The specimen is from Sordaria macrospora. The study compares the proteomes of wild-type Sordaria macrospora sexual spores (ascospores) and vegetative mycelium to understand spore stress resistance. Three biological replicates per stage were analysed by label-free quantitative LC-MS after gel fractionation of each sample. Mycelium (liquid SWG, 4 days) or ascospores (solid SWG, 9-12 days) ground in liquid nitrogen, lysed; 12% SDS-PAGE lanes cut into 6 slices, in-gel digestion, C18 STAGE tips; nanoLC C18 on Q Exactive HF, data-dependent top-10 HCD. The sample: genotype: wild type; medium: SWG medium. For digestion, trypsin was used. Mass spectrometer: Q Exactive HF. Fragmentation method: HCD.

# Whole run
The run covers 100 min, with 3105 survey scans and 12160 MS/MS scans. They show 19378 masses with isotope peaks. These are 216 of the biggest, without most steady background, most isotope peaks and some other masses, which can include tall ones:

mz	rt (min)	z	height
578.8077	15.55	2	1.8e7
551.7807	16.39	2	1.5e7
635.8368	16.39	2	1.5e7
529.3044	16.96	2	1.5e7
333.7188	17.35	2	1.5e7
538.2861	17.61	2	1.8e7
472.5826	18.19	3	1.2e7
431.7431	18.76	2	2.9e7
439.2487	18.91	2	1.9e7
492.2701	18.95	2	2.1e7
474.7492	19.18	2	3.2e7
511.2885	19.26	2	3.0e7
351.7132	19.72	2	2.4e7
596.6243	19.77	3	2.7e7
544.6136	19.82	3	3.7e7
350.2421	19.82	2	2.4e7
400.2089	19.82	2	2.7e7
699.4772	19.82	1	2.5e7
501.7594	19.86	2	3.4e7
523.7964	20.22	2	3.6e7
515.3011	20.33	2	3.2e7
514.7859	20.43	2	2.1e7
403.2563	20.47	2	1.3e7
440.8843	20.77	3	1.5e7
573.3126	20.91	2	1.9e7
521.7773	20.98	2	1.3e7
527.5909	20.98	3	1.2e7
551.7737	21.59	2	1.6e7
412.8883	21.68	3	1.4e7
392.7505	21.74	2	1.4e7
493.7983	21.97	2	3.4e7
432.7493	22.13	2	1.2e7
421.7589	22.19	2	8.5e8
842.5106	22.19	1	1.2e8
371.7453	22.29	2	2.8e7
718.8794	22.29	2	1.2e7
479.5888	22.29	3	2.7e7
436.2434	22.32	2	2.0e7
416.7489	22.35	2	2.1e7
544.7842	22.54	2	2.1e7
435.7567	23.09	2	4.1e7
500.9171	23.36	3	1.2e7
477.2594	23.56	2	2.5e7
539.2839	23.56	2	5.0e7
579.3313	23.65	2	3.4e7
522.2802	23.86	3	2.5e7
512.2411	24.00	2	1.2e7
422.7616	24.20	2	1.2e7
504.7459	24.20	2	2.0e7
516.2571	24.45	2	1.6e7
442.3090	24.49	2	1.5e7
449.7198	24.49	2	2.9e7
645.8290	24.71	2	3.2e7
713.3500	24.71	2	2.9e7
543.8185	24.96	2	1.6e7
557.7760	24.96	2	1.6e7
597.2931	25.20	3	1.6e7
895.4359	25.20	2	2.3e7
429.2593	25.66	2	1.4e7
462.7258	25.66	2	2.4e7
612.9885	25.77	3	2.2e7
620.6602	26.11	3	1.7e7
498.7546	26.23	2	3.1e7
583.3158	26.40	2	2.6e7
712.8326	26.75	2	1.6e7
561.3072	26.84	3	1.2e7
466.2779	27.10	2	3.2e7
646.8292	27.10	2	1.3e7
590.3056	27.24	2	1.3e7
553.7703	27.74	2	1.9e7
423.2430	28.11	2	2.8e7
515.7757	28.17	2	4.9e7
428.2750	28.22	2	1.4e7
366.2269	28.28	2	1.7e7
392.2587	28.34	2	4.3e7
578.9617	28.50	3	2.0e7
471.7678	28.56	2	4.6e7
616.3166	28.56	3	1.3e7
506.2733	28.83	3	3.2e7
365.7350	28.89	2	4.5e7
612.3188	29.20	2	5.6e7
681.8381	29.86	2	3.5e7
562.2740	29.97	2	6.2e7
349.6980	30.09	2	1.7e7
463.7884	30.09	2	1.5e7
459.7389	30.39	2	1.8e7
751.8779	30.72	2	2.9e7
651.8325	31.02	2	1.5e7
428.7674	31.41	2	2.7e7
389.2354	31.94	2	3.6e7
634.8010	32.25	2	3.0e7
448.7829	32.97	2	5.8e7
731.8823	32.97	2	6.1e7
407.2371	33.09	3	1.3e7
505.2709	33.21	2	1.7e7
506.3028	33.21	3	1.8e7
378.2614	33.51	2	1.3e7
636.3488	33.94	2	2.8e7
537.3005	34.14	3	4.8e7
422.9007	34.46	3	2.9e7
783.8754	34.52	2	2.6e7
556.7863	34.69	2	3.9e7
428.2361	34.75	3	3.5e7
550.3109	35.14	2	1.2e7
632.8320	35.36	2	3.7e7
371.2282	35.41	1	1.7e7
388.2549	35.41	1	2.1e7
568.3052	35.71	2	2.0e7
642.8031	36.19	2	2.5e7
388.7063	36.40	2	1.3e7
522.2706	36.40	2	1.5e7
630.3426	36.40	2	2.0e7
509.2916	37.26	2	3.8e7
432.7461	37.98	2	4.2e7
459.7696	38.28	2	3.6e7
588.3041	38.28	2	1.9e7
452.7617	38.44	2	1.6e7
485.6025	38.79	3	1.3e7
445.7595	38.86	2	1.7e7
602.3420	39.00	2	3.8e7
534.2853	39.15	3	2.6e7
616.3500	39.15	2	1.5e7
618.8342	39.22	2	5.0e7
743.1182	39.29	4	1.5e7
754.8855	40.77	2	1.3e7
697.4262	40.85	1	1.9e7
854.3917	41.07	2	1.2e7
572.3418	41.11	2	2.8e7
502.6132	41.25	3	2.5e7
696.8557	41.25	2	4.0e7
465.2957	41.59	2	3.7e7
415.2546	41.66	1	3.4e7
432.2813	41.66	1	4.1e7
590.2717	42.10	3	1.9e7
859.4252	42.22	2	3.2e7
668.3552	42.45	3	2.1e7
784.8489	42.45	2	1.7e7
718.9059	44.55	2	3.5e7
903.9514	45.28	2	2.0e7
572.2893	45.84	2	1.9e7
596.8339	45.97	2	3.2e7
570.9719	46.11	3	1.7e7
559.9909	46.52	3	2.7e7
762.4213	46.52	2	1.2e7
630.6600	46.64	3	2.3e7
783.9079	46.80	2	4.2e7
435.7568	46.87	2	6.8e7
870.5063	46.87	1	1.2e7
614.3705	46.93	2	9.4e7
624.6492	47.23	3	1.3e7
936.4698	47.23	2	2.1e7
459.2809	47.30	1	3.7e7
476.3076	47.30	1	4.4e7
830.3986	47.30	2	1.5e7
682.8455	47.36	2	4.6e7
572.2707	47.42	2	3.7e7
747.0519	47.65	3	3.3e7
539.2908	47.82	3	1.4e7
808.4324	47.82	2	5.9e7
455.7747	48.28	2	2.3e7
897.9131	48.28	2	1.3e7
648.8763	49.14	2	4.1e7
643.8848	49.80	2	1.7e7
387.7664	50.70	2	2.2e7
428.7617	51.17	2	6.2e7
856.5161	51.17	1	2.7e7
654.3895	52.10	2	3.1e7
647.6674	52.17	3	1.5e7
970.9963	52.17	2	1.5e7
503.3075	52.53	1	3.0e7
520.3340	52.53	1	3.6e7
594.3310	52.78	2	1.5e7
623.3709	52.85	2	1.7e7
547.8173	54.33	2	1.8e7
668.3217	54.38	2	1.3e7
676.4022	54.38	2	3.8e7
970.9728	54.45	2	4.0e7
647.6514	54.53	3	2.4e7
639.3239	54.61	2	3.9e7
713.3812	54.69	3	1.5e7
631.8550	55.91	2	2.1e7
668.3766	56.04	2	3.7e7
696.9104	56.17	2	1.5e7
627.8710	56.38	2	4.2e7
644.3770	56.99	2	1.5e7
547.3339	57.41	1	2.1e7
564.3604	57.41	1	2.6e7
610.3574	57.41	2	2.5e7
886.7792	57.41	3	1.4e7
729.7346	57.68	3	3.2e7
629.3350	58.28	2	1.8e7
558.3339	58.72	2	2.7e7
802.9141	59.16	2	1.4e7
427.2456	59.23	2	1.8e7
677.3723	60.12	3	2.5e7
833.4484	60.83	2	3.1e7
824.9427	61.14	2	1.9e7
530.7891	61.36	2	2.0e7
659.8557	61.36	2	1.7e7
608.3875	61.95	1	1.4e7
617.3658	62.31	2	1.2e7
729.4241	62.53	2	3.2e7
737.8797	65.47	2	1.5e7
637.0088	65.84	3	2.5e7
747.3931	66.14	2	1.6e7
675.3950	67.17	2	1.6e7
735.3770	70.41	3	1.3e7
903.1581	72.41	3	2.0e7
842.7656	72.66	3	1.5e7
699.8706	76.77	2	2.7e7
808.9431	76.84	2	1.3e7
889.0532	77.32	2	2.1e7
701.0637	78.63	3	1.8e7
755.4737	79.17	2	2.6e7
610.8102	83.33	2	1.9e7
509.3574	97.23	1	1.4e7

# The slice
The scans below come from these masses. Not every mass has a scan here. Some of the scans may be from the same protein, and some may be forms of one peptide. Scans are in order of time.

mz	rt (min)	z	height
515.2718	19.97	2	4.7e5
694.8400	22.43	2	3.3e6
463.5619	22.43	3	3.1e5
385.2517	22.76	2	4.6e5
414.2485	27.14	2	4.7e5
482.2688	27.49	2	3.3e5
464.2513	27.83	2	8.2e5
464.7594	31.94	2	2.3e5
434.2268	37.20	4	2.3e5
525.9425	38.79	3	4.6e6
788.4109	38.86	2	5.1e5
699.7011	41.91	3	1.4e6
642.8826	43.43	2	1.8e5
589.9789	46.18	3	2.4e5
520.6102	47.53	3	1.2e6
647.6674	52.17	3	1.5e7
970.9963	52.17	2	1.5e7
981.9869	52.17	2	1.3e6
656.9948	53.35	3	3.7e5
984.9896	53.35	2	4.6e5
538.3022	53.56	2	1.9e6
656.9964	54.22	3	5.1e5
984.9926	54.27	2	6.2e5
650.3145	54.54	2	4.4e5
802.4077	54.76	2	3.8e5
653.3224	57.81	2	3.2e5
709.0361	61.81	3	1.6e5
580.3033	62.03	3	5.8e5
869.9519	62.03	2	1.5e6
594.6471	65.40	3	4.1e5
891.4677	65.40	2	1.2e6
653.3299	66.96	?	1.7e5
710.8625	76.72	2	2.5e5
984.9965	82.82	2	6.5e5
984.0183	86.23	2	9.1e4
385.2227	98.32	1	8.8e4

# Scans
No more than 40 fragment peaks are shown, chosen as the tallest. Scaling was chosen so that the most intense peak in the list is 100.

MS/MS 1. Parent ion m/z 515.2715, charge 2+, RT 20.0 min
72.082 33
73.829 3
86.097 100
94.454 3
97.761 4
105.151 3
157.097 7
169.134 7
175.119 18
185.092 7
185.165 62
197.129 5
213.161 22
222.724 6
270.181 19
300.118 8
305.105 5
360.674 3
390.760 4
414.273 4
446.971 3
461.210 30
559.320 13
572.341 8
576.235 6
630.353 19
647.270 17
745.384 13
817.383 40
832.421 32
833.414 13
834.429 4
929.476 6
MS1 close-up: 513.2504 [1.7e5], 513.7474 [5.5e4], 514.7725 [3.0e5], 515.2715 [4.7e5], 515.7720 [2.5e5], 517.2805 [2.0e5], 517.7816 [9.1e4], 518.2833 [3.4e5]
Peptide candidates: {"IVGLADGNDR": "99%"}
Fragment annotation: immonium V (72.082), immonium L/I (86.097), int(VG) (157.097), y1 (175.119), a2 (185.165), b2 (213.161), b3 (270.181), y4 (461.210), y5 (576.235), y6 (647.270), y8 (817.383)

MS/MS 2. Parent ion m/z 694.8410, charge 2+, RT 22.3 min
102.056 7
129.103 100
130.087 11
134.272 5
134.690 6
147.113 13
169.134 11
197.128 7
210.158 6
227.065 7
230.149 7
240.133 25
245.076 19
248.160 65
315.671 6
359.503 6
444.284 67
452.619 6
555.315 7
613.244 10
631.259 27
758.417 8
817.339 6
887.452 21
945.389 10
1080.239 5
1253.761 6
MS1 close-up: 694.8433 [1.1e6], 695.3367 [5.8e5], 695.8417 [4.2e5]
Peptide candidates: {"[+27.9949]-SEEKEWQPVTK": "85%", "something else": "15%"}
Fragment annotation: immonium E (102.056), y1-H2O (129.103), y1-NH3 (130.087), y1 (147.113), int(PV-CO) (169.134), int(PV) (197.128), b2-H2O (227.065), y2-H2O (230.149), b2 (245.076), y2 (248.160), y4 (444.284), y5-NH3 (555.315), b5-H2O (613.244), b5 (631.259), y6 (758.417), b6 (817.339), y7 (887.452), b7 (945.389)

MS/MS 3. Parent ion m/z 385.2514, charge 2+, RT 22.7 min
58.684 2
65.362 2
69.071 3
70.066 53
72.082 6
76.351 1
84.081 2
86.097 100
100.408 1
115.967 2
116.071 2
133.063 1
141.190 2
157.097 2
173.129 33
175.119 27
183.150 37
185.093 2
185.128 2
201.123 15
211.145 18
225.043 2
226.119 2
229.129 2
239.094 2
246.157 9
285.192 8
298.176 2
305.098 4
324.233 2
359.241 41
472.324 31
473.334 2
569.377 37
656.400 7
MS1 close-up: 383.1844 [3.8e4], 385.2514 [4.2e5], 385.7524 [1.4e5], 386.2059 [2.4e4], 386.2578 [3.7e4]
Peptide candidates: {"ISPLIAR": "98%"}
Fragment annotation: immonium P (70.066), immonium L/I (86.097), int(SP-CO) (157.097), a2 (173.129), y1 (175.119), int(PL-CO) (183.150), int(SP) (185.093), int(IA) (185.128), b2 (201.123), int(PL) (211.145), y2-NH3 (229.129), y2 (246.157), y5^2+ (285.192), b3 (298.176), y3 (359.241), y4 (472.324), y5 (569.377)

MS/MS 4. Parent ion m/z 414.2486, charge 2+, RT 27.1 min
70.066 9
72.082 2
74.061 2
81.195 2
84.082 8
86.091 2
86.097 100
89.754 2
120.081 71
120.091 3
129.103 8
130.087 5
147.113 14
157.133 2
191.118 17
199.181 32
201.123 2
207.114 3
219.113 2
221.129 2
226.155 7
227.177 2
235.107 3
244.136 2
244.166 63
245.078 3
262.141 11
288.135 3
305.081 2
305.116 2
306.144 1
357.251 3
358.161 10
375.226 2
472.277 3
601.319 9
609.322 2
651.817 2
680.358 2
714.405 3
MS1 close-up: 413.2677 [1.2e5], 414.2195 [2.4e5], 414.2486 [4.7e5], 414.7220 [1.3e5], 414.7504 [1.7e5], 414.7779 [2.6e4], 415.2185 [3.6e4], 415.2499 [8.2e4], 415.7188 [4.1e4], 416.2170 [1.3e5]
Peptide candidates: {"LLEDIPK": "99%"}
Fragment annotation: immonium P (70.066), immonium K-NH3 (84.082), immonium L/I (86.097), y1-H2O (129.103), y1-NH3 (130.087), y1 (147.113), a2 (199.181), y2-H2O (226.155), b2 (227.177), y2 (244.166), int(ED) (245.078), y3 (357.251), int(LED) (358.161), y4 (472.277), y5 (601.319), y6 (714.405)

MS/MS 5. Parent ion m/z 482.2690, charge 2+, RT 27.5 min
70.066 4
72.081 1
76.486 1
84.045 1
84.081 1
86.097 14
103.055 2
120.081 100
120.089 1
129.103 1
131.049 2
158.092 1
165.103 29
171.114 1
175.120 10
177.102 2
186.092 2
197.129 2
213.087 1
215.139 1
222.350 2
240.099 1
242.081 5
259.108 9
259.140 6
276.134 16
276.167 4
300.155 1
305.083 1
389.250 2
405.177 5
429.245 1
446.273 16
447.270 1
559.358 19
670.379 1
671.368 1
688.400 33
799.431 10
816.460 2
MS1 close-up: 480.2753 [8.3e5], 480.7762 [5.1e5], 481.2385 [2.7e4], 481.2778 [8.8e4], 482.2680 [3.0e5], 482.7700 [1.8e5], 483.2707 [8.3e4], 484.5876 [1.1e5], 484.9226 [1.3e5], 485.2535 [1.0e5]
Peptide candidates: {"FQELGLTR": "99%"}
Fragment annotation: immonium E-H2O (84.045), immonium L/I (86.097), immonium F (120.081), y1-NH3 (158.092), int(LG) (171.114), y1 (175.120), int(LT-H2O) (197.129), int(LT) (215.139), b2-NH3 (259.108), y2-NH3 (259.140), b2 (276.134), y2 (276.167), int(ELG) (300.155), y3 (389.250), b3 (405.177), y4-NH3 (429.245), y4 (446.273), y5 (559.358), y6-NH3 (671.368), y6 (688.400), y7-NH3 (799.431), y7 (816.460)

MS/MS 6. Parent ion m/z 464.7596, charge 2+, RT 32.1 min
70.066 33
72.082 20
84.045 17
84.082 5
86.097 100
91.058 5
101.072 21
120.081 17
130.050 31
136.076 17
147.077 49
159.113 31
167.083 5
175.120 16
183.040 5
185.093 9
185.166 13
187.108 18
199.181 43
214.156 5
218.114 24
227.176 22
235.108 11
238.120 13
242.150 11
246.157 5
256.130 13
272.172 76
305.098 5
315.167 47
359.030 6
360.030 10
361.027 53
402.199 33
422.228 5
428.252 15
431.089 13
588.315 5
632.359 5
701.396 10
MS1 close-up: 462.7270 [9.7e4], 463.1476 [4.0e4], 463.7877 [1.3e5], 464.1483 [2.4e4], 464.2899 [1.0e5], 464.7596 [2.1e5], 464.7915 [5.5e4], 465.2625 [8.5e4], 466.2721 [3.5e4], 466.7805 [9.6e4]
Peptide candidates: {"SVQIVPSAQ": "99%"}
Fragment annotation: immonium P (70.066), immonium V (72.082), immonium Q-NH3 (84.045), immonium L/I (86.097), immonium Q (101.072), y1-NH3 (130.050), y1 (147.077), a2 (159.113), int(PS-H2O) (167.083), int(PS) (185.093), b2 (187.108), int(QI-CO) (214.156), y2 (218.114), int(PSA-H2O) (238.120), int(QI) (242.150), int(PSA) (256.130), b3 (315.167), y4 (402.199), b4 (428.252)

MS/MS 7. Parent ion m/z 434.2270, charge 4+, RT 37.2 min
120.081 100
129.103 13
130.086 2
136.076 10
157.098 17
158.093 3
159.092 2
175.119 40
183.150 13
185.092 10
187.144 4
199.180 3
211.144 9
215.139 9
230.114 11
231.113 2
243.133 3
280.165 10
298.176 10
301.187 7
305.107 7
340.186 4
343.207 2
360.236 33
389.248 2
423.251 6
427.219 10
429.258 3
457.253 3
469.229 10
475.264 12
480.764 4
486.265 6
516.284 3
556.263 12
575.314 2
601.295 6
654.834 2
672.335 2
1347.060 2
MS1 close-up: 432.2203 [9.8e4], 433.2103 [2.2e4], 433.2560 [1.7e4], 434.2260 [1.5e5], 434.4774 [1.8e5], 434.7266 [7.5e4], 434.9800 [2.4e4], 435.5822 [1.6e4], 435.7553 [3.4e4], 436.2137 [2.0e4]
Peptide candidates: {"SPLEEFADTLRDGKR": "99%"}
Fragment annotation: immonium F (120.081), a2 (157.098), y1-NH3 (158.093), y4^3+ (159.092), y1 (175.119), int(PL-CO) (183.150), b2 (185.092), int(TL-CO) (187.144), int(PL) (211.144), int(TL) (215.139), int(LE) (243.133), b3-H2O (280.165), b3 (298.176), int(PLE) (340.186), y3-NH3 (343.207), y3 (360.236), y7^2+ (423.251), b4 (427.219), y4-H2O (457.253), int(PLEE) (469.229), y4 (475.264), y8^2+ (480.764), int(DTLR) (486.265), y9^2+ (516.284), b5 (556.263)

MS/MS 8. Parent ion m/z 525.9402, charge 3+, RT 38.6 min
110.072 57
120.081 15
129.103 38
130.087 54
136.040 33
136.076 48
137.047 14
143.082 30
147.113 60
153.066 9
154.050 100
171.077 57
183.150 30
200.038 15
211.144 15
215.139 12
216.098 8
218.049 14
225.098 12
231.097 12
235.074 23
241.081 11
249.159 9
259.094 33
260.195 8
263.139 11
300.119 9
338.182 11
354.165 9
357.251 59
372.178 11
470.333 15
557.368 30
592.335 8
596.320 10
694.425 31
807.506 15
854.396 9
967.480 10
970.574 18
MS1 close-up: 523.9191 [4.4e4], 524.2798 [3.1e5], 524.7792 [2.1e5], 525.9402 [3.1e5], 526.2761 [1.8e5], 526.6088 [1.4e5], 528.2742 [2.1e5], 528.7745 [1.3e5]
Peptide candidates: {"SM[+15.9949]EEIYLHSLPIK": "99%"}
Fragment annotation: immonium H (110.072), y1-H2O (129.103), y1-NH3 (130.087), immonium Y (136.076), y1 (147.113), b2-CH4SO (171.077), int(LP-CO) (183.150), int(LP) (211.144), int(HS) (225.098), int(EE-CO) (231.097), b2 (235.074), int(EE-H2O) (241.081), int(EE) (259.094), y2 (260.195), b3-CH4SO (300.119), int(LHS) (338.182), int(EEI-H2O) (354.165), y3 (357.251), int(EEI) (372.178), y4 (470.333), y5 (557.368), y6 (694.425), y7 (807.506), y8 (970.574)

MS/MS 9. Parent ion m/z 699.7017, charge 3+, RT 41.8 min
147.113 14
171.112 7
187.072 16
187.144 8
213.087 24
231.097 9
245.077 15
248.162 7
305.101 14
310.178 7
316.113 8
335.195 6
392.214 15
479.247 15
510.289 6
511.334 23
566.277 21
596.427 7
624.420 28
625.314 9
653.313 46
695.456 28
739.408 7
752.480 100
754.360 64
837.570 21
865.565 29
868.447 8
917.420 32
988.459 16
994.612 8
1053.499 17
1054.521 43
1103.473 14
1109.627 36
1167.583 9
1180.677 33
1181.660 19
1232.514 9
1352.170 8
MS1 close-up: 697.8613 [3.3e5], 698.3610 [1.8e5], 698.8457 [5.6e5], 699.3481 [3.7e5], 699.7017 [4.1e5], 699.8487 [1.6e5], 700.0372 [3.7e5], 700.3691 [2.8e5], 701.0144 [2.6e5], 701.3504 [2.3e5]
Peptide candidates: {"RLLQLAGIEDAYTSSSGSTK": "99%"}
Fragment annotation: y1 (147.113), int(GI) (171.112), int(DA) (187.072), int(ED) (245.077), y2 (248.162), int(EDA) (316.113), y3 (335.195), y4 (392.214), y5 (479.247), b4 (511.334), y6 (566.277), a5 (596.427), b5 (624.420), y7 (653.313), b6 (695.456), b7 (752.480), y8 (754.360), a8 (837.570), b8 (865.565), y9 (917.420), y10 (988.459), b9 (994.612), y11 (1103.473), b10 (1109.627), b11 (1180.677), y12 (1232.514)

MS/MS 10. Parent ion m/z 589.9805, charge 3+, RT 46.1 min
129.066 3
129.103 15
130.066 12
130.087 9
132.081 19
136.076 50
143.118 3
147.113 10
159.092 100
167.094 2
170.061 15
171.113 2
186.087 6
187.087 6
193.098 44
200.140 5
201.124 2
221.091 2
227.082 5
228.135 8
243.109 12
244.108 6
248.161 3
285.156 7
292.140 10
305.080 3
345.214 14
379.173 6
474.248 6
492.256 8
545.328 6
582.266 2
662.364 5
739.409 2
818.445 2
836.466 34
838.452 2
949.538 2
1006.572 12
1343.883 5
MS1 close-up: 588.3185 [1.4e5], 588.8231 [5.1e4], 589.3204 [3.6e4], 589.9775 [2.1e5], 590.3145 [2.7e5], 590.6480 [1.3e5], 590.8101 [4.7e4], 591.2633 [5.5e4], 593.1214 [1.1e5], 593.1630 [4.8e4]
Peptide candidates: {"GYWGANLGLPH[+57.0215]SLPTK": "90%"}
Fragment annotation: int(GA) (129.066), y1-H2O (129.103), y1-NH3 (130.087), immonium Y (136.076), int(LG-CO) (143.118), y1 (147.113), immonium W (159.092), int(LG) (171.113), int(AN) (186.087), a2 (193.098), int(NL-CO) (200.140), int(SL) (201.124), b2 (221.091), int(NL) (228.135), int(GAN) (243.109), int(WG) (244.108), y2 (248.161), int(NLG) (285.156), int(PH[+57.0215]) (292.140), y3 (345.214), a3 (379.173), int(LPH[+57.0215]S) (492.256), y5 (545.328), y6 (739.409), y7-H2O (818.445), y7 (836.466), y8 (949.538), y9 (1006.572)

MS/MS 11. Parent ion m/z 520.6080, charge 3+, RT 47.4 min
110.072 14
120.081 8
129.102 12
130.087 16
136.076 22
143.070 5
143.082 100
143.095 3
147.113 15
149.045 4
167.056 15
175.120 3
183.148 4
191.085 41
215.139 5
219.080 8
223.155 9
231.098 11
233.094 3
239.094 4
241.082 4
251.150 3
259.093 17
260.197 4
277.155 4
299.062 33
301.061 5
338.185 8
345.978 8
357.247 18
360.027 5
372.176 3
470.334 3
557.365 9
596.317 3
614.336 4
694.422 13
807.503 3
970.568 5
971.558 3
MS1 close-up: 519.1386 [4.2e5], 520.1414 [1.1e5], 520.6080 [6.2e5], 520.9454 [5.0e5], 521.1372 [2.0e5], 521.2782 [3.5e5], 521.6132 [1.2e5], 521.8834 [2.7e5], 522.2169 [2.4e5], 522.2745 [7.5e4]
Against scan 8, this peptide measures about 16.00 Da lighter. Shared peaks include scan 8's y1, y2, y3, y4, y5, y6, y7 and y8. Moved by the same mass: that scan's b2 to 219.080.
Peptide candidates: {"SMEEIYLHSLPIK": "90%"}
Fragment annotation: immonium H (110.072), y1-H2O (129.102), y1-NH3 (130.087), immonium Y (136.076), y1 (147.113), a2 (191.085), b2 (219.080), y2 (260.197), y3 (357.247), int(EEI) (372.176), y4 (470.334), y5 (557.365), y6 (694.422), y7 (807.503), y8 (970.568)

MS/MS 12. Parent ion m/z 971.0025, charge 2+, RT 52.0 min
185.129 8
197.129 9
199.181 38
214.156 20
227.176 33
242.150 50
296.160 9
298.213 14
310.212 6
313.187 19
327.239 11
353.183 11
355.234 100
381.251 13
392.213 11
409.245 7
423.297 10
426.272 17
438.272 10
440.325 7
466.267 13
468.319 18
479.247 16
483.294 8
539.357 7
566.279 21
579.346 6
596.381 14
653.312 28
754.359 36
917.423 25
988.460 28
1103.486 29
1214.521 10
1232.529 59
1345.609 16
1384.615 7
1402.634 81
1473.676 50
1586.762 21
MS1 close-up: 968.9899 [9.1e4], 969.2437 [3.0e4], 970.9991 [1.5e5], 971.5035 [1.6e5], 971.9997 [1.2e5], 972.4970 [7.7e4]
Against scan 9, this peptide measures about 156.09 Da lighter. The peaks in common include that scan's y5, y6, y7, y8, y9, y10, y11 and y12. Shifted by that mass: that scan's b4 to 355.234 (b3 here), b5 to 468.319 (b4 here), b6 to 539.357 (b5 here), b7 to 596.381 (b6 here).
Peptide candidates: {"LLQLAGIEDAYTSSSGSTK": "99%"}
Fragment annotation: int(LA) (185.129), a2 (199.181), int(LQ-CO) (214.156), b2 (227.176), int(LQ) (242.150), int(QLA) (313.187), a3 (327.239), b3 (355.234), y4 (392.213), int(LQLA) (426.272), a4 (440.325), b4 (468.319), y5 (479.247), b5 (539.357), y6 (566.279), b6-NH3 (579.346), b6 (596.381), y7 (653.312), y8 (754.359), y9 (917.423), y10 (988.460), y11 (1103.486), y12-H2O (1214.521), y12 (1232.529), y13 (1345.609), y14-H2O (1384.615), y14 (1402.634), y15 (1473.676), y16 (1586.762)

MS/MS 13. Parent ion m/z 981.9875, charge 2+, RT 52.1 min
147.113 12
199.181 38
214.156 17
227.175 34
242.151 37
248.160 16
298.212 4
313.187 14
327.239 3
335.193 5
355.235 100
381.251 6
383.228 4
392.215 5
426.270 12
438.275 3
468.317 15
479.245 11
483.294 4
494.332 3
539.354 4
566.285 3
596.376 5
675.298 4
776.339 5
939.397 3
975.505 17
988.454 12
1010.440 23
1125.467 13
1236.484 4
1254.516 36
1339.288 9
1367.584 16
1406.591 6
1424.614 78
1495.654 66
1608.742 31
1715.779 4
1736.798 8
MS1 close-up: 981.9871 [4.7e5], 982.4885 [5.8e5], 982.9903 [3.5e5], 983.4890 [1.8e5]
Compared with scan 12, the neutral mass is about 21.97 Da heavier. Recurring here: that scan's b3, b4, b5, b6, y4, y5, y6 and y10. Moved by the same mass: that scan's y11 to 1125.467, y12 to 1254.516, y13 to 1367.584, y14 to 1424.614, y15 to 1495.654.
Peptide candidates: {"LLQLAGIEDAYTSSSGSTK with a sodium ion in place of a proton (+21.982 Da) (unlocalised)": "90%"}
Fragment annotation: y1 (147.113), a2 (199.181), int(LQ-CO) (214.156), b2 (227.175), int(LQ) (242.151), y2 (248.160), int(QLA) (313.187), a3 (327.239), y3 (335.193), b3 (355.235), y4 (392.215), int(LQLA) (426.270), b4 (468.317), y5 (479.245), b5 (539.354), y6 (566.285), b6 (596.376), y13-H2O^2+ (675.298), b9 (975.505), y10 (988.454), y11 (1125.467), y12-H2O (1236.484), y12 (1254.516), y13 (1367.584), y14-H2O (1406.591), y14 (1424.614), y15 (1495.654), y16 (1608.742), b17 (1715.779), y17 (1736.798)

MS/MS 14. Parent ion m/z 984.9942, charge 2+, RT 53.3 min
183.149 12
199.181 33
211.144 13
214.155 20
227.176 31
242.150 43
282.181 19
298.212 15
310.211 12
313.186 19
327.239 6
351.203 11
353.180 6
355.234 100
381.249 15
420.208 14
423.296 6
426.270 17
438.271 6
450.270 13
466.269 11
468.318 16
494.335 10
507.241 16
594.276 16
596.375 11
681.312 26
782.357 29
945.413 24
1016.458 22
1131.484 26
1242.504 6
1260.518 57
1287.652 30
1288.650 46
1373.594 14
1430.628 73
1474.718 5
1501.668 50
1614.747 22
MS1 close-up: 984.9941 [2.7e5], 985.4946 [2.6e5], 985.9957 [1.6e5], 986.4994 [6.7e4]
Relative to scan 12, this peptide measures about 27.98 Da heavier. Shared peaks include that scan's b2, b3, b4 and b6. Shifted by that mass: scan 12's y4 to 420.208, y5 to 507.241, y6 to 594.276, y8 to 782.357, y9 to 945.413.
Peptide candidates: {"LLQLAGIEDAYTSSSGS[+27.9949]TK": "65%", "LLQLAGIEDAYTSSSGST[+27.9949]K": "20%", "something else": "15%"}
Positional isomers that this scan does not fully resolve.
Fragment annotation (first sequence): a2 (199.181), int(LQ-CO) (214.155), b2 (227.176), int(LQ) (242.150), int(QLA) (313.186), a3 (327.239), b3 (355.234), y4 (420.208), int(LQLA) (426.270), b4 (468.318), y5 (507.241), y6 (594.276), b6 (596.375), y7 (681.312), y8 (782.357), y9 (945.413), y10 (1016.458), y11 (1131.484), y12-H2O (1242.504), y12 (1260.518), y13 (1373.594), y14 (1430.628), y15 (1501.668), y16 (1614.747)

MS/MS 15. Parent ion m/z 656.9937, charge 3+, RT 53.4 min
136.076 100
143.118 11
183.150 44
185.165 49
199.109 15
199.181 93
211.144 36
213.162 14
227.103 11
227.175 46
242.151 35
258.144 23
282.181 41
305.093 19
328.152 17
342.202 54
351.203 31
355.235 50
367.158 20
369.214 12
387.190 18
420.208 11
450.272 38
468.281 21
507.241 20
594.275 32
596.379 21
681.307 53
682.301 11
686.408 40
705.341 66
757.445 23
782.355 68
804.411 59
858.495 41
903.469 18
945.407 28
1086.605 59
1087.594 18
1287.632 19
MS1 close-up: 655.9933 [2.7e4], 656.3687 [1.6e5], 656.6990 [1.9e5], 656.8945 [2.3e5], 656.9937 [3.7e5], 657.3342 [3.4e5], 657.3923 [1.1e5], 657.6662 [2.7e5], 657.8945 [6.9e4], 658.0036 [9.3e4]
Peptide candidates: {"LLQLAGIEDAYTSSSGS[+27.9949]TK": "50%", "LLQLAGIEDAYTSSSGST[+27.9949]K": "30%", "LLQLAGIEDAYTSSS[+27.9949]GSTK": "5%"}
Positional isomers that this scan does not fully resolve.
Fragment annotation (first sequence): immonium Y (136.076), a2 (199.181), b2 (227.175), int(LAG) (242.151), b3 (355.235), y4 (420.208), y5 (507.241), y6 (594.275), b6 (596.379), y7 (681.307), y8 (782.355)

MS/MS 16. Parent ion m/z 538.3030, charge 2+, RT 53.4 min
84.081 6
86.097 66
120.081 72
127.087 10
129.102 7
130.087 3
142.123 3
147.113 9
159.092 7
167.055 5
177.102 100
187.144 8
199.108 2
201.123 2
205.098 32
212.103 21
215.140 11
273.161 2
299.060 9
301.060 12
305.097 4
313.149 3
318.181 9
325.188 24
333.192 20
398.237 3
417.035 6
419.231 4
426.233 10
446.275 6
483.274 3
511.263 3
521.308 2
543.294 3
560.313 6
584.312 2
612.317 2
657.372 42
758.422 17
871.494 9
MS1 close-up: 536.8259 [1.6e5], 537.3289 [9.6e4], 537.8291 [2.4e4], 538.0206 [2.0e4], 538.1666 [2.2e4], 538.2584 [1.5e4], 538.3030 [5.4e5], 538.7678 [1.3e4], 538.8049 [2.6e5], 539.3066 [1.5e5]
Peptide candidates: {"GFLTPNLWK": "99%"}
Fragment annotation: immonium K-NH3 (84.081), immonium L/I (86.097), immonium F (120.081), y1-H2O (129.102), y1-NH3 (130.087), y1 (147.113), immonium W (159.092), a2 (177.102), int(LT-CO) (187.144), int(TP) (199.108), b2 (205.098), int(PN) (212.103), int(LT) (215.140), int(TPN) (313.149), b3 (318.181), int(PNL) (325.188), y2 (333.192), b4 (419.231), int(LTPN) (426.233), y3 (446.275), int(PNLW) (511.263), y4-NH3 (543.294), y4 (560.313), b6-H2O (612.317), y5 (657.372), y6 (758.422), y7 (871.494)

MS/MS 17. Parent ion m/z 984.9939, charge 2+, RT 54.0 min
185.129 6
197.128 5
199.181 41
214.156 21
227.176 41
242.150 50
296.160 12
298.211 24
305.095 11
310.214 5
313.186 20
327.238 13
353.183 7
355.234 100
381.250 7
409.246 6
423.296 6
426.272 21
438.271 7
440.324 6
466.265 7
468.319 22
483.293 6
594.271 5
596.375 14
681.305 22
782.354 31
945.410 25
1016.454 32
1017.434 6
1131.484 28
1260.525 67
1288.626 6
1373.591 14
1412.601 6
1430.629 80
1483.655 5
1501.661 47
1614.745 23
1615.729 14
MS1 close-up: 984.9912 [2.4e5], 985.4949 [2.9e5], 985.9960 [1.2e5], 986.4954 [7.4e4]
Peptide candidates: {"LLQLAGIEDAYTSS[+27.9949]SGSTK": "25%", "LLQLAGIEDAYTSSSGS[+27.9949]TK": "25%", "LLQLAGIEDAYTSSS[+27.9949]GSTK": "25%", "LLQLAGIEDAYTSSSGST[+27.9949]K": "5%", "something else": "20%"}
Positional isomers that this scan does not fully resolve.
Fragment annotation (first sequence): int(LA) (185.129), a2 (199.181), int(LQ-CO) (214.156), b2 (227.176), int(LQ) (242.150), int(QLA) (313.186), a3 (327.238), b3 (355.234), int(LQLA) (426.272), a4 (440.324), b4 (468.319), y6 (594.271), b6 (596.375), y7 (681.305), y8 (782.354), y9 (945.410), y10 (1016.454), y11 (1131.484), y12 (1260.525), y13 (1373.591), y14 (1430.629), y15-H2O (1483.655), y15 (1501.661), y16 (1614.745)

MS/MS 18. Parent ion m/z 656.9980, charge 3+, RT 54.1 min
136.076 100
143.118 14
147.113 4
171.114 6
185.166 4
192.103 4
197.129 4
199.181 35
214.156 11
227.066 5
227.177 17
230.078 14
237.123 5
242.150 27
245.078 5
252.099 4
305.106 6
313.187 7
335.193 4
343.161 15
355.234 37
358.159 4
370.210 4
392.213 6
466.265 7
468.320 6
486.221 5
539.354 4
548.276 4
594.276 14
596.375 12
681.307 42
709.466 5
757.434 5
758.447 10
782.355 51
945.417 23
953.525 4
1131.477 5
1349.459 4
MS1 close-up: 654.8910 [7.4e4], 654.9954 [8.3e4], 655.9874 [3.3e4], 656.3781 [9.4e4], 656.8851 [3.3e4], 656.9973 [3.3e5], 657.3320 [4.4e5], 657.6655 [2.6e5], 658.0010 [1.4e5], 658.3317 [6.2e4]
Peptide candidates: {"LLQLAGIEDAYTSS[+27.9949]SGSTK": "45%", "LLQLAGIEDAYTSSS[+27.9949]GSTK": "45%", "something else": "10%"}
Positional isomers that this scan does not fully resolve.
Fragment annotation (first sequence): immonium Y (136.076), int(GI-CO) (143.118), y1 (147.113), int(GI) (171.114), a2 (199.181), int(LQ-CO) (214.156), int(ED-H2O) (227.066), b2 (227.177), int(LQ) (242.150), int(ED) (245.078), int(QLA) (313.187), y3 (335.193), b3 (355.234), int(IED) (358.159), int(QLAG) (370.210), y4 (392.213), b4 (468.320), b5 (539.354), y6 (594.276), b6 (596.375), y7 (681.307), b7 (709.466), y8 (782.355), y9 (945.417), b9 (953.525), y11 (1131.477)

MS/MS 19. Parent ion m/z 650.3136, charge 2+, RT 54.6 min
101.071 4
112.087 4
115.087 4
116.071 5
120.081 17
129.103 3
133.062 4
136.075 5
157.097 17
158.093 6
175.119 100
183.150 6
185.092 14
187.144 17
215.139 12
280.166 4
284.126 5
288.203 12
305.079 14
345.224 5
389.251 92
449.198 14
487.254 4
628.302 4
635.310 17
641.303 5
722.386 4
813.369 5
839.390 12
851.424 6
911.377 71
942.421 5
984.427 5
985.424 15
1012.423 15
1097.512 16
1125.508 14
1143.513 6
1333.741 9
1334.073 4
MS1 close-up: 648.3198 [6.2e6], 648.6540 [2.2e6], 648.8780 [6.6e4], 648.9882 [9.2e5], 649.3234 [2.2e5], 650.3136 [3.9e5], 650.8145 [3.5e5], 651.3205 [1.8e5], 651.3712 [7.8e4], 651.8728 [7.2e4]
Peptide candidates: {"SPLEEFADTLR with a sodium ion in place of a proton (+21.982 Da); the site is not settled": "90%"}
Fragment annotation: immonium R-NH3 (112.087), immonium F (120.081), a2 (157.097), y1-NH3 (158.093), y1 (175.119), b2 (185.092), int(TL-CO) (187.144), int(TL) (215.139), b3-H2O (280.166), y2 (288.203), y3 (389.251), b4 (449.198), y4-NH3 (487.254), prec-H2O^2+ (641.303), y6 (722.386), y7 (851.424), b8 (911.377), a9 (984.427), y8-NH3 (985.424), b9 (1012.423), a10 (1097.512), b10 (1125.508)

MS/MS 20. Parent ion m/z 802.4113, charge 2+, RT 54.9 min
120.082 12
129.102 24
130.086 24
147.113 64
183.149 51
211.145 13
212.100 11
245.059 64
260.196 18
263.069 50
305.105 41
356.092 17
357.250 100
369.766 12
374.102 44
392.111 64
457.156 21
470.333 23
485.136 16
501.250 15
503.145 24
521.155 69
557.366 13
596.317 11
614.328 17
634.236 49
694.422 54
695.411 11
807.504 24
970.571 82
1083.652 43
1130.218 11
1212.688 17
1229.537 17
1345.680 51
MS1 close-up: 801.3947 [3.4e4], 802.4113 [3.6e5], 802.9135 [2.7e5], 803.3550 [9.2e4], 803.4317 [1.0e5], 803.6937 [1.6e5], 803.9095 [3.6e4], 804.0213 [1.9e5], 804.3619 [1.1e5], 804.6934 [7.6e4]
Compared with scan 8, this peptide measures about 28.01 Da heavier. The peaks in common include scan 8's y1, y2, y3, y4, y5, y6, y7 and y8.
Peptide candidates: {"[+27.9949]-SM[+15.9949]EEIYLHSLPIK": "90%"}
Fragment annotation: y1-H2O (129.102), y1-NH3 (130.086), y1 (147.113), int(LP-CO) (183.149), int(LP) (211.145), b2-H2O (245.059), y2 (260.196), b2 (263.069), y3 (357.250), b3-H2O (374.102), b3 (392.111), b4-CH4SO (457.156), y4 (470.333), b4-H2O (503.145), b4 (521.155), y5 (557.366), b5 (634.236), y6 (694.422), y7 (807.504), y8 (970.571), y9 (1083.652), y10 (1212.688), b10-H2O (1229.537)

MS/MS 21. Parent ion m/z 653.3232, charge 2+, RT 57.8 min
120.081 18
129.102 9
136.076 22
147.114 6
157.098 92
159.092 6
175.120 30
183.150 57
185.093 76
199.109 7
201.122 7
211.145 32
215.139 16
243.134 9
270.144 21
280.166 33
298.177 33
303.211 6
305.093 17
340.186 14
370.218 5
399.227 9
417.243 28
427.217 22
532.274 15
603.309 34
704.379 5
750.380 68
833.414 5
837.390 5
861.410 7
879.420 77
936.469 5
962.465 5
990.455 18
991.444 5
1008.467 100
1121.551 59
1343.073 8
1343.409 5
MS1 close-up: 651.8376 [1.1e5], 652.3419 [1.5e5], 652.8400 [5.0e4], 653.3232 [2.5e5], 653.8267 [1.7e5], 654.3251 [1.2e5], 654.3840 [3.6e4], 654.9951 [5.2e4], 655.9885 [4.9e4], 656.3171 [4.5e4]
Relative to scan 7, the neutral mass is about 428.25 Da lighter. The peaks in common include that scan's b2, b3, b4 and y1.
Peptide candidates: {"SPLEEFADT[+27.9949]LR": "90%"}
Fragment annotation: immonium F (120.081), a2 (157.098), y1 (175.120), int(PL-CO) (183.150), b2 (185.093), int(PL) (211.145), int(LE-CO) (215.139), int(LE) (243.134), b3-H2O (280.166), b3 (298.177), int(PLE) (340.186), a4 (399.227), y3 (417.243), b4 (427.217), y4 (532.274), y5 (603.309), y6 (750.380), y7-H2O (861.410), y7 (879.420), y8-H2O (990.455), y8-NH3 (991.444), y8 (1008.467), y9 (1121.551)

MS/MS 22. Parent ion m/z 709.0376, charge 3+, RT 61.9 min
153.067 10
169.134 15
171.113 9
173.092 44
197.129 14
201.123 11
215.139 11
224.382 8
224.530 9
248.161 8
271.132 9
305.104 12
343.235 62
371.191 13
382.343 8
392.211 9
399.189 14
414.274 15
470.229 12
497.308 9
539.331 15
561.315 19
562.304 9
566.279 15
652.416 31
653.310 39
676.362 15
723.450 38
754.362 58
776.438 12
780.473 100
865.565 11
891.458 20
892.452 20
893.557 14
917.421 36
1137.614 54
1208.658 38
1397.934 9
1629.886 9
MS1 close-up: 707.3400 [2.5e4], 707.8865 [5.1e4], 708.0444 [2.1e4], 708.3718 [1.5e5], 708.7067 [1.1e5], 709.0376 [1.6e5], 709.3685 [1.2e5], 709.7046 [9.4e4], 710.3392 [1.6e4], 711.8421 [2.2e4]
Relative to scan 9, this peptide measures about 28.01 Da heavier. Shared peaks include scan 9's y2, y4, y6, y7, y8 and y9. Moved by the same mass: scan 9's b4 to 539.331, b5 to 652.416, b6 to 723.450, b7 to 780.473, b8 to 893.557.
Peptide candidates: {"[+27.9949]-RLLQLAGIEDAYTSSSGSTK": "70%", "something else": "30%"}
Fragment annotation: int(GI) (171.113), y2 (248.161), int(AGIE) (371.191), y4 (392.211), b4 (539.331), y6 (566.279), b5 (652.416), y7 (653.310), b6 (723.450), y8 (754.362), b7 (780.473), a8 (865.565), b8 (893.557), y9 (917.421), b10 (1137.614), b11 (1208.658)

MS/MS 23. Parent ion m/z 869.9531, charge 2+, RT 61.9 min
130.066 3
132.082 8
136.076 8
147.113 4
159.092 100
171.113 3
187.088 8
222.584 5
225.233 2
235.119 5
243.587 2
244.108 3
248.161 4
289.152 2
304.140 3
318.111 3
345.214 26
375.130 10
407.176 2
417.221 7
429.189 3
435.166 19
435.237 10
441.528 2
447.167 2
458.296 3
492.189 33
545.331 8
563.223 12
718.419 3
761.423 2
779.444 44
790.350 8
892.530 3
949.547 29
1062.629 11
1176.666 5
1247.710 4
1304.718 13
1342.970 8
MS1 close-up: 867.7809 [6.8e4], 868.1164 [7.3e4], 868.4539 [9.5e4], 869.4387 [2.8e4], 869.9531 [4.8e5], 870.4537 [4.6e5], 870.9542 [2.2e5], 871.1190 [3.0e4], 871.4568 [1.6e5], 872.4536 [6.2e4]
Compared with scan 10, the neutral mass is about 29.03 Da lighter. Shared peaks include scan 10's y1, y2, y3 and y5.
Peptide candidates: {"[+27.9949]-GYWGANLGLPHSLPTK": "90%"}
Fragment annotation: immonium Y (136.076), y1 (147.113), immonium W (159.092), int(LG) (171.113), int(PH) (235.119), int(WG) (244.108), y2 (248.161), y3 (345.214), a3 (407.176), int(WGAN) (429.189), b3 (435.166), int(LPHS) (435.237), y4 (458.296), b4 (492.189), y5 (545.331), b5 (563.223), y7-H2O (761.423), y7 (779.444), b7 (790.350), y8 (892.530), y9 (949.547), y10 (1062.629), y11 (1176.666), y12 (1247.710), y13 (1304.718)

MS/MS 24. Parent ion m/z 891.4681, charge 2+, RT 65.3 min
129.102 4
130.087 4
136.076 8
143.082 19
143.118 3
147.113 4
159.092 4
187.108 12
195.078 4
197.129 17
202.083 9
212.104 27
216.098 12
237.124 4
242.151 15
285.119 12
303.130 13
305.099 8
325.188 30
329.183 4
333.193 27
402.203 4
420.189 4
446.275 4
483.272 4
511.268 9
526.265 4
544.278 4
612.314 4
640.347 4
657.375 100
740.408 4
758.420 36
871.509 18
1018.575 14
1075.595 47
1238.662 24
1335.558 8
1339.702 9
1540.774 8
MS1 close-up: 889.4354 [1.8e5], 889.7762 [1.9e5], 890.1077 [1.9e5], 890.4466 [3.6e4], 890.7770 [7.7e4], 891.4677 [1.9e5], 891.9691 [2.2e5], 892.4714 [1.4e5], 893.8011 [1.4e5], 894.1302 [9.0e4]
Against scan 16, the neutral mass is about 706.33 Da heavier. Shared peaks include that scan's y1, y2, y3, y5, y6 and y7.
Peptide candidates: {"AAVSNTYGFLTPNLWK": "99%"}
Fragment annotation: y1-H2O (129.102), y1-NH3 (130.087), immonium Y (136.076), b2 (143.082), y1 (147.113), immonium W (159.092), int(VS) (187.108), int(SN) (202.083), int(PN) (212.104), int(NT) (216.098), b3 (242.151), int(SNT-H2O) (285.119), int(SNT) (303.130), int(PNL) (325.188), b4 (329.183), y2 (333.193), y3 (446.275), int(PNLW) (511.268), b6-H2O (526.265), b6 (544.278), y5-NH3 (640.347), y5 (657.375), y6-H2O (740.408), y6 (758.420), y7 (871.509), y8 (1018.575), y9 (1075.595), y10 (1238.662), y11 (1339.702), y13 (1540.774)

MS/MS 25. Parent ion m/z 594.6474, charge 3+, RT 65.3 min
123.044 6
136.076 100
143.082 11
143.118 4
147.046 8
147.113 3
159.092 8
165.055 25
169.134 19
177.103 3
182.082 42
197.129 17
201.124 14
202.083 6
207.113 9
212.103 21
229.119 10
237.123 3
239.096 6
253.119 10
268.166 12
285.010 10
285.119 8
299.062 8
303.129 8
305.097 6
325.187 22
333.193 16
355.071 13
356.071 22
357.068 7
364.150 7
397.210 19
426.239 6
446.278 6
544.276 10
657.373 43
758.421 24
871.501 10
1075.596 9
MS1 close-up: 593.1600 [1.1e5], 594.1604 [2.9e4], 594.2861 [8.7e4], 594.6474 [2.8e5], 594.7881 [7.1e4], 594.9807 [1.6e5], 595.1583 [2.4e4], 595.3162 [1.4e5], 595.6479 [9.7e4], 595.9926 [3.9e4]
Same neutral mass as scan 24, at another charge and at about the same time. The peaks in common include that scan's b6, y1, y2, y3, y5, y6, y7 and y9.
Peptide candidates: {"AAVSNTYGFLTPNLWK": "99%"}
Fragment annotation: immonium Y (136.076), b2 (143.082), y1 (147.113), immonium W (159.092), int(SN) (202.083), int(PN) (212.103), int(SNT-H2O) (285.119), int(SNT) (303.129), int(PNL) (325.187), y2 (333.193), int(LTPN) (426.239), y3 (446.278), b6 (544.276), y5 (657.373), y6 (758.421), y7 (871.501), y9 (1075.596)

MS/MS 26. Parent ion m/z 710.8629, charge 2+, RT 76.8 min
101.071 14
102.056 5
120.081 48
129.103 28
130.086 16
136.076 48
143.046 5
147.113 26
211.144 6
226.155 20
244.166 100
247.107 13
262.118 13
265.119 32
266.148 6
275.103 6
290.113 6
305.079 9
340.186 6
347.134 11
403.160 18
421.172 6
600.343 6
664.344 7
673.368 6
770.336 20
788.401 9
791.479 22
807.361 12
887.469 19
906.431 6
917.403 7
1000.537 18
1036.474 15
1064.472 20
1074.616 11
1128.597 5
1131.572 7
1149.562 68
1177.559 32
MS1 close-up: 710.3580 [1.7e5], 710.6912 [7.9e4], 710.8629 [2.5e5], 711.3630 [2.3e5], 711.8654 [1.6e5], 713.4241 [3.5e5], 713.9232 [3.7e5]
Peptide candidates: {"EYQIVDFFLPK with a sodium ion in place of a proton (+21.982 Da) (unlocalised)": "90%"}
Fragment annotation: immonium Q (101.071), a1 (102.056), immonium F (120.081), y1-H2O (129.103), y1-NH3 (130.086), immonium Y (136.076), y1 (147.113), int(LP) (211.144), y2-H2O (226.155), y2 (244.166), a2 (265.119), b2-H2O (275.103), b3-H2O (403.160), b3 (421.172), b6 (770.336), y6 (788.401), y7 (887.469), b7 (917.403), a8 (1036.474), b8 (1064.472), y9 (1128.597), a9 (1149.562), b9 (1177.559)

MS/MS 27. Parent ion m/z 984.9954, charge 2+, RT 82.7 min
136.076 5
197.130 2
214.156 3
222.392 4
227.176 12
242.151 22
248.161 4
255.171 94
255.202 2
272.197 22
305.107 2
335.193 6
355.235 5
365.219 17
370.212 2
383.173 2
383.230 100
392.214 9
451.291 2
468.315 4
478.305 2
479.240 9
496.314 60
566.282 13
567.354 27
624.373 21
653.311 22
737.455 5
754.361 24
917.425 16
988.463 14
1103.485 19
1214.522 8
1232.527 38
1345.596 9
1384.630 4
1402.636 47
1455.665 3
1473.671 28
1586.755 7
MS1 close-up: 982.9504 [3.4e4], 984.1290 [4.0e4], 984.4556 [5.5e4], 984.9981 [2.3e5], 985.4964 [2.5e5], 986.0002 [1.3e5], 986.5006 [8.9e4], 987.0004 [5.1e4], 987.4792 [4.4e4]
Against scan 12, this peptide measures about 27.99 Da heavier. Recurring here: that scan's y8, y9, y10, y11, y12, y14, y15 and y16. Shifted by that mass: that scan's b3 to 383.230, b4 to 496.314, b5 to 567.354, b6 to 624.373.
Peptide candidates: {"[+27.9949]-LLQLAGIEDAYTSSSGSTK": "80%", "something else": "20%"}
Fragment annotation: immonium Y (136.076), int(LQ-CO) (214.156), a2 (227.176), int(LQ) (242.151), y2 (248.161), b2 (255.171), y3 (335.193), a3 (355.235), b3-H2O (365.219), int(QLAG) (370.212), b3 (383.230), y4 (392.214), a4 (468.315), b4-H2O (478.305), b4 (496.314), y6 (566.282), b5 (567.354), b6 (624.373), y7 (653.311), b7 (737.455), y8 (754.361), y9 (917.425), y10 (988.463), y11 (1103.485), y12-H2O (1214.522), y12 (1232.527), y14-H2O (1384.630), y14 (1402.636), y15-H2O (1455.665), y15 (1473.671), y16 (1586.755)

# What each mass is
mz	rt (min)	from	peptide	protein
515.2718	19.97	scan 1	IVGLADGNDR	Ribosomal protein L9 domain-containing protein (A0A8S8ZSF0)
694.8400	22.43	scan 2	[+27.9949]-SEEKEWQPVTK	Small ribosomal subunit protein uS5 (A0A8S8ZMB3)
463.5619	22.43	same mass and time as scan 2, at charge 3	[+27.9949]-SEEKEWQPVTK	Small ribosomal subunit protein uS5 (A0A8S8ZMB3)
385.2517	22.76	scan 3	ISPLIAR	Ribosomal protein L9 domain-containing protein (A0A8S8ZSF0)
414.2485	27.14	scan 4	LLEDIPK	Ribosomal protein L9 domain-containing protein (A0A8S8ZSF0)
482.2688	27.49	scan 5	FQELGLTR	Ribosomal protein L9 domain-containing protein (A0A8S8ZSF0)
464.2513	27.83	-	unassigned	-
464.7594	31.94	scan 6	SVQIVPSAQ	Ribosomal protein L9 domain-containing protein (A0A8S8ZSF0)
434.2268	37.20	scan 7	SPLEEFADTLRDGKR	Small ribosomal subunit protein uS5 (A0A8S8ZMB3)
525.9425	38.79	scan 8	SM[+15.9949]EEIYLHSLPIK	Small ribosomal subunit protein uS5 (A0A8S8ZMB3)
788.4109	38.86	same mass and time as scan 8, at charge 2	SM[+15.9949]EEIYLHSLPIK	Small ribosomal subunit protein uS5 (A0A8S8ZMB3)
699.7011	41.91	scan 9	RLLQLAGIEDAYTSSSGSTK	Small ribosomal subunit protein uS5 (A0A8S8ZMB3)
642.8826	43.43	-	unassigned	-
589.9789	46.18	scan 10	GYWGANLGLPH[+57.0215]SLPTK	Small ribosomal subunit protein uS5 (A0A8S8ZMB3)
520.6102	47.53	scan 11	SMEEIYLHSLPIK	Small ribosomal subunit protein uS5 (A0A8S8ZMB3)
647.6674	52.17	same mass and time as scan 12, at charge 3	LLQLAGIEDAYTSSSGSTK	Small ribosomal subunit protein uS5 (A0A8S8ZMB3)
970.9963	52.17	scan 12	LLQLAGIEDAYTSSSGSTK	Small ribosomal subunit protein uS5 (A0A8S8ZMB3)
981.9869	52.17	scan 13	LLQLAGIEDAYTSSSGSTK with a sodium ion in place of a proton (+21.982 Da); the site is not settled	Small ribosomal subunit protein uS5 (A0A8S8ZMB3)
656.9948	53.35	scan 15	LLQLAGIEDAYTSSSGS[+27.9949]TK (site uncertain)	Small ribosomal subunit protein uS5 (A0A8S8ZMB3)
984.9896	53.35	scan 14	LLQLAGIEDAYTSSSGS[+27.9949]TK (site uncertain)	Small ribosomal subunit protein uS5 (A0A8S8ZMB3)
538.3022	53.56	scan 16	GFLTPNLWK	Small ribosomal subunit protein uS5 (A0A8S8ZMB3)
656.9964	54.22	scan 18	LLQLAGIEDAYTSS[+27.9949]SGSTK (site uncertain)	Small ribosomal subunit protein uS5 (A0A8S8ZMB3)
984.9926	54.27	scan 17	LLQLAGIEDAYTSS[+27.9949]SGSTK (site uncertain)	Small ribosomal subunit protein uS5 (A0A8S8ZMB3)
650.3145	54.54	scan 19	SPLEEFADTLR and a sodium ion in place of a proton (+21.982 Da), position not fixed by the fragments	Small ribosomal subunit protein uS5 (A0A8S8ZMB3)
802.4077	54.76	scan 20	[+27.9949]-SM[+15.9949]EEIYLHSLPIK	Small ribosomal subunit protein uS5 (A0A8S8ZMB3)
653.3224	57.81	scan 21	SPLEEFADT[+27.9949]LR	Small ribosomal subunit protein uS5 (A0A8S8ZMB3)
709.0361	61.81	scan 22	[+27.9949]-RLLQLAGIEDAYTSSSGSTK (uncertain)	Small ribosomal subunit protein uS5 (A0A8S8ZMB3), if the peptide is right
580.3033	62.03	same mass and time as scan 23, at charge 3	[+27.9949]-GYWGANLGLPHSLPTK	Small ribosomal subunit protein uS5 (A0A8S8ZMB3)
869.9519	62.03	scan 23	[+27.9949]-GYWGANLGLPHSLPTK	Small ribosomal subunit protein uS5 (A0A8S8ZMB3)
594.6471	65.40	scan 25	AAVSNTYGFLTPNLWK	Small ribosomal subunit protein uS5 (A0A8S8ZMB3)
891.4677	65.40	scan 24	AAVSNTYGFLTPNLWK	Small ribosomal subunit protein uS5 (A0A8S8ZMB3)
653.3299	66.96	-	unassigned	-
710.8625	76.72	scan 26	EYQIVDFFLPK with a sodium ion in place of a proton (+21.982 Da) (unlocalised)	Small ribosomal subunit protein uS5 (A0A8S8ZMB3)
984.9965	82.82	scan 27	[+27.9949]-LLQLAGIEDAYTSSSGSTK (uncertain)	Small ribosomal subunit protein uS5 (A0A8S8ZMB3), if the peptide is right
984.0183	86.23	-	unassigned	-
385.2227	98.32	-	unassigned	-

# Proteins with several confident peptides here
- Scans 1, 3, 4, 5 and 6: 5 peptides of Ribosomal protein L9 domain-containing protein (SMACR_12605, A0A8S8ZSF0). These scans cover residues 68-74, 107-114, 200-206, 260-269 and 291-299 of its 299 residues.
- Scans 2, 7, 8, 9, 10, 11, 12, 13, 14, 15, 16, 17, 18, 19, 20, 21, 23, 24, 25 and 26: 10 peptides of Small ribosomal subunit protein uS5 (SMACR_07419, A0A8S8ZMB3). These scans cover residues 40-50, 62-85, 152-167, 196-215, 226-241 and 248-262 of its 265 residues. Scans 22 and 27 may belong here too.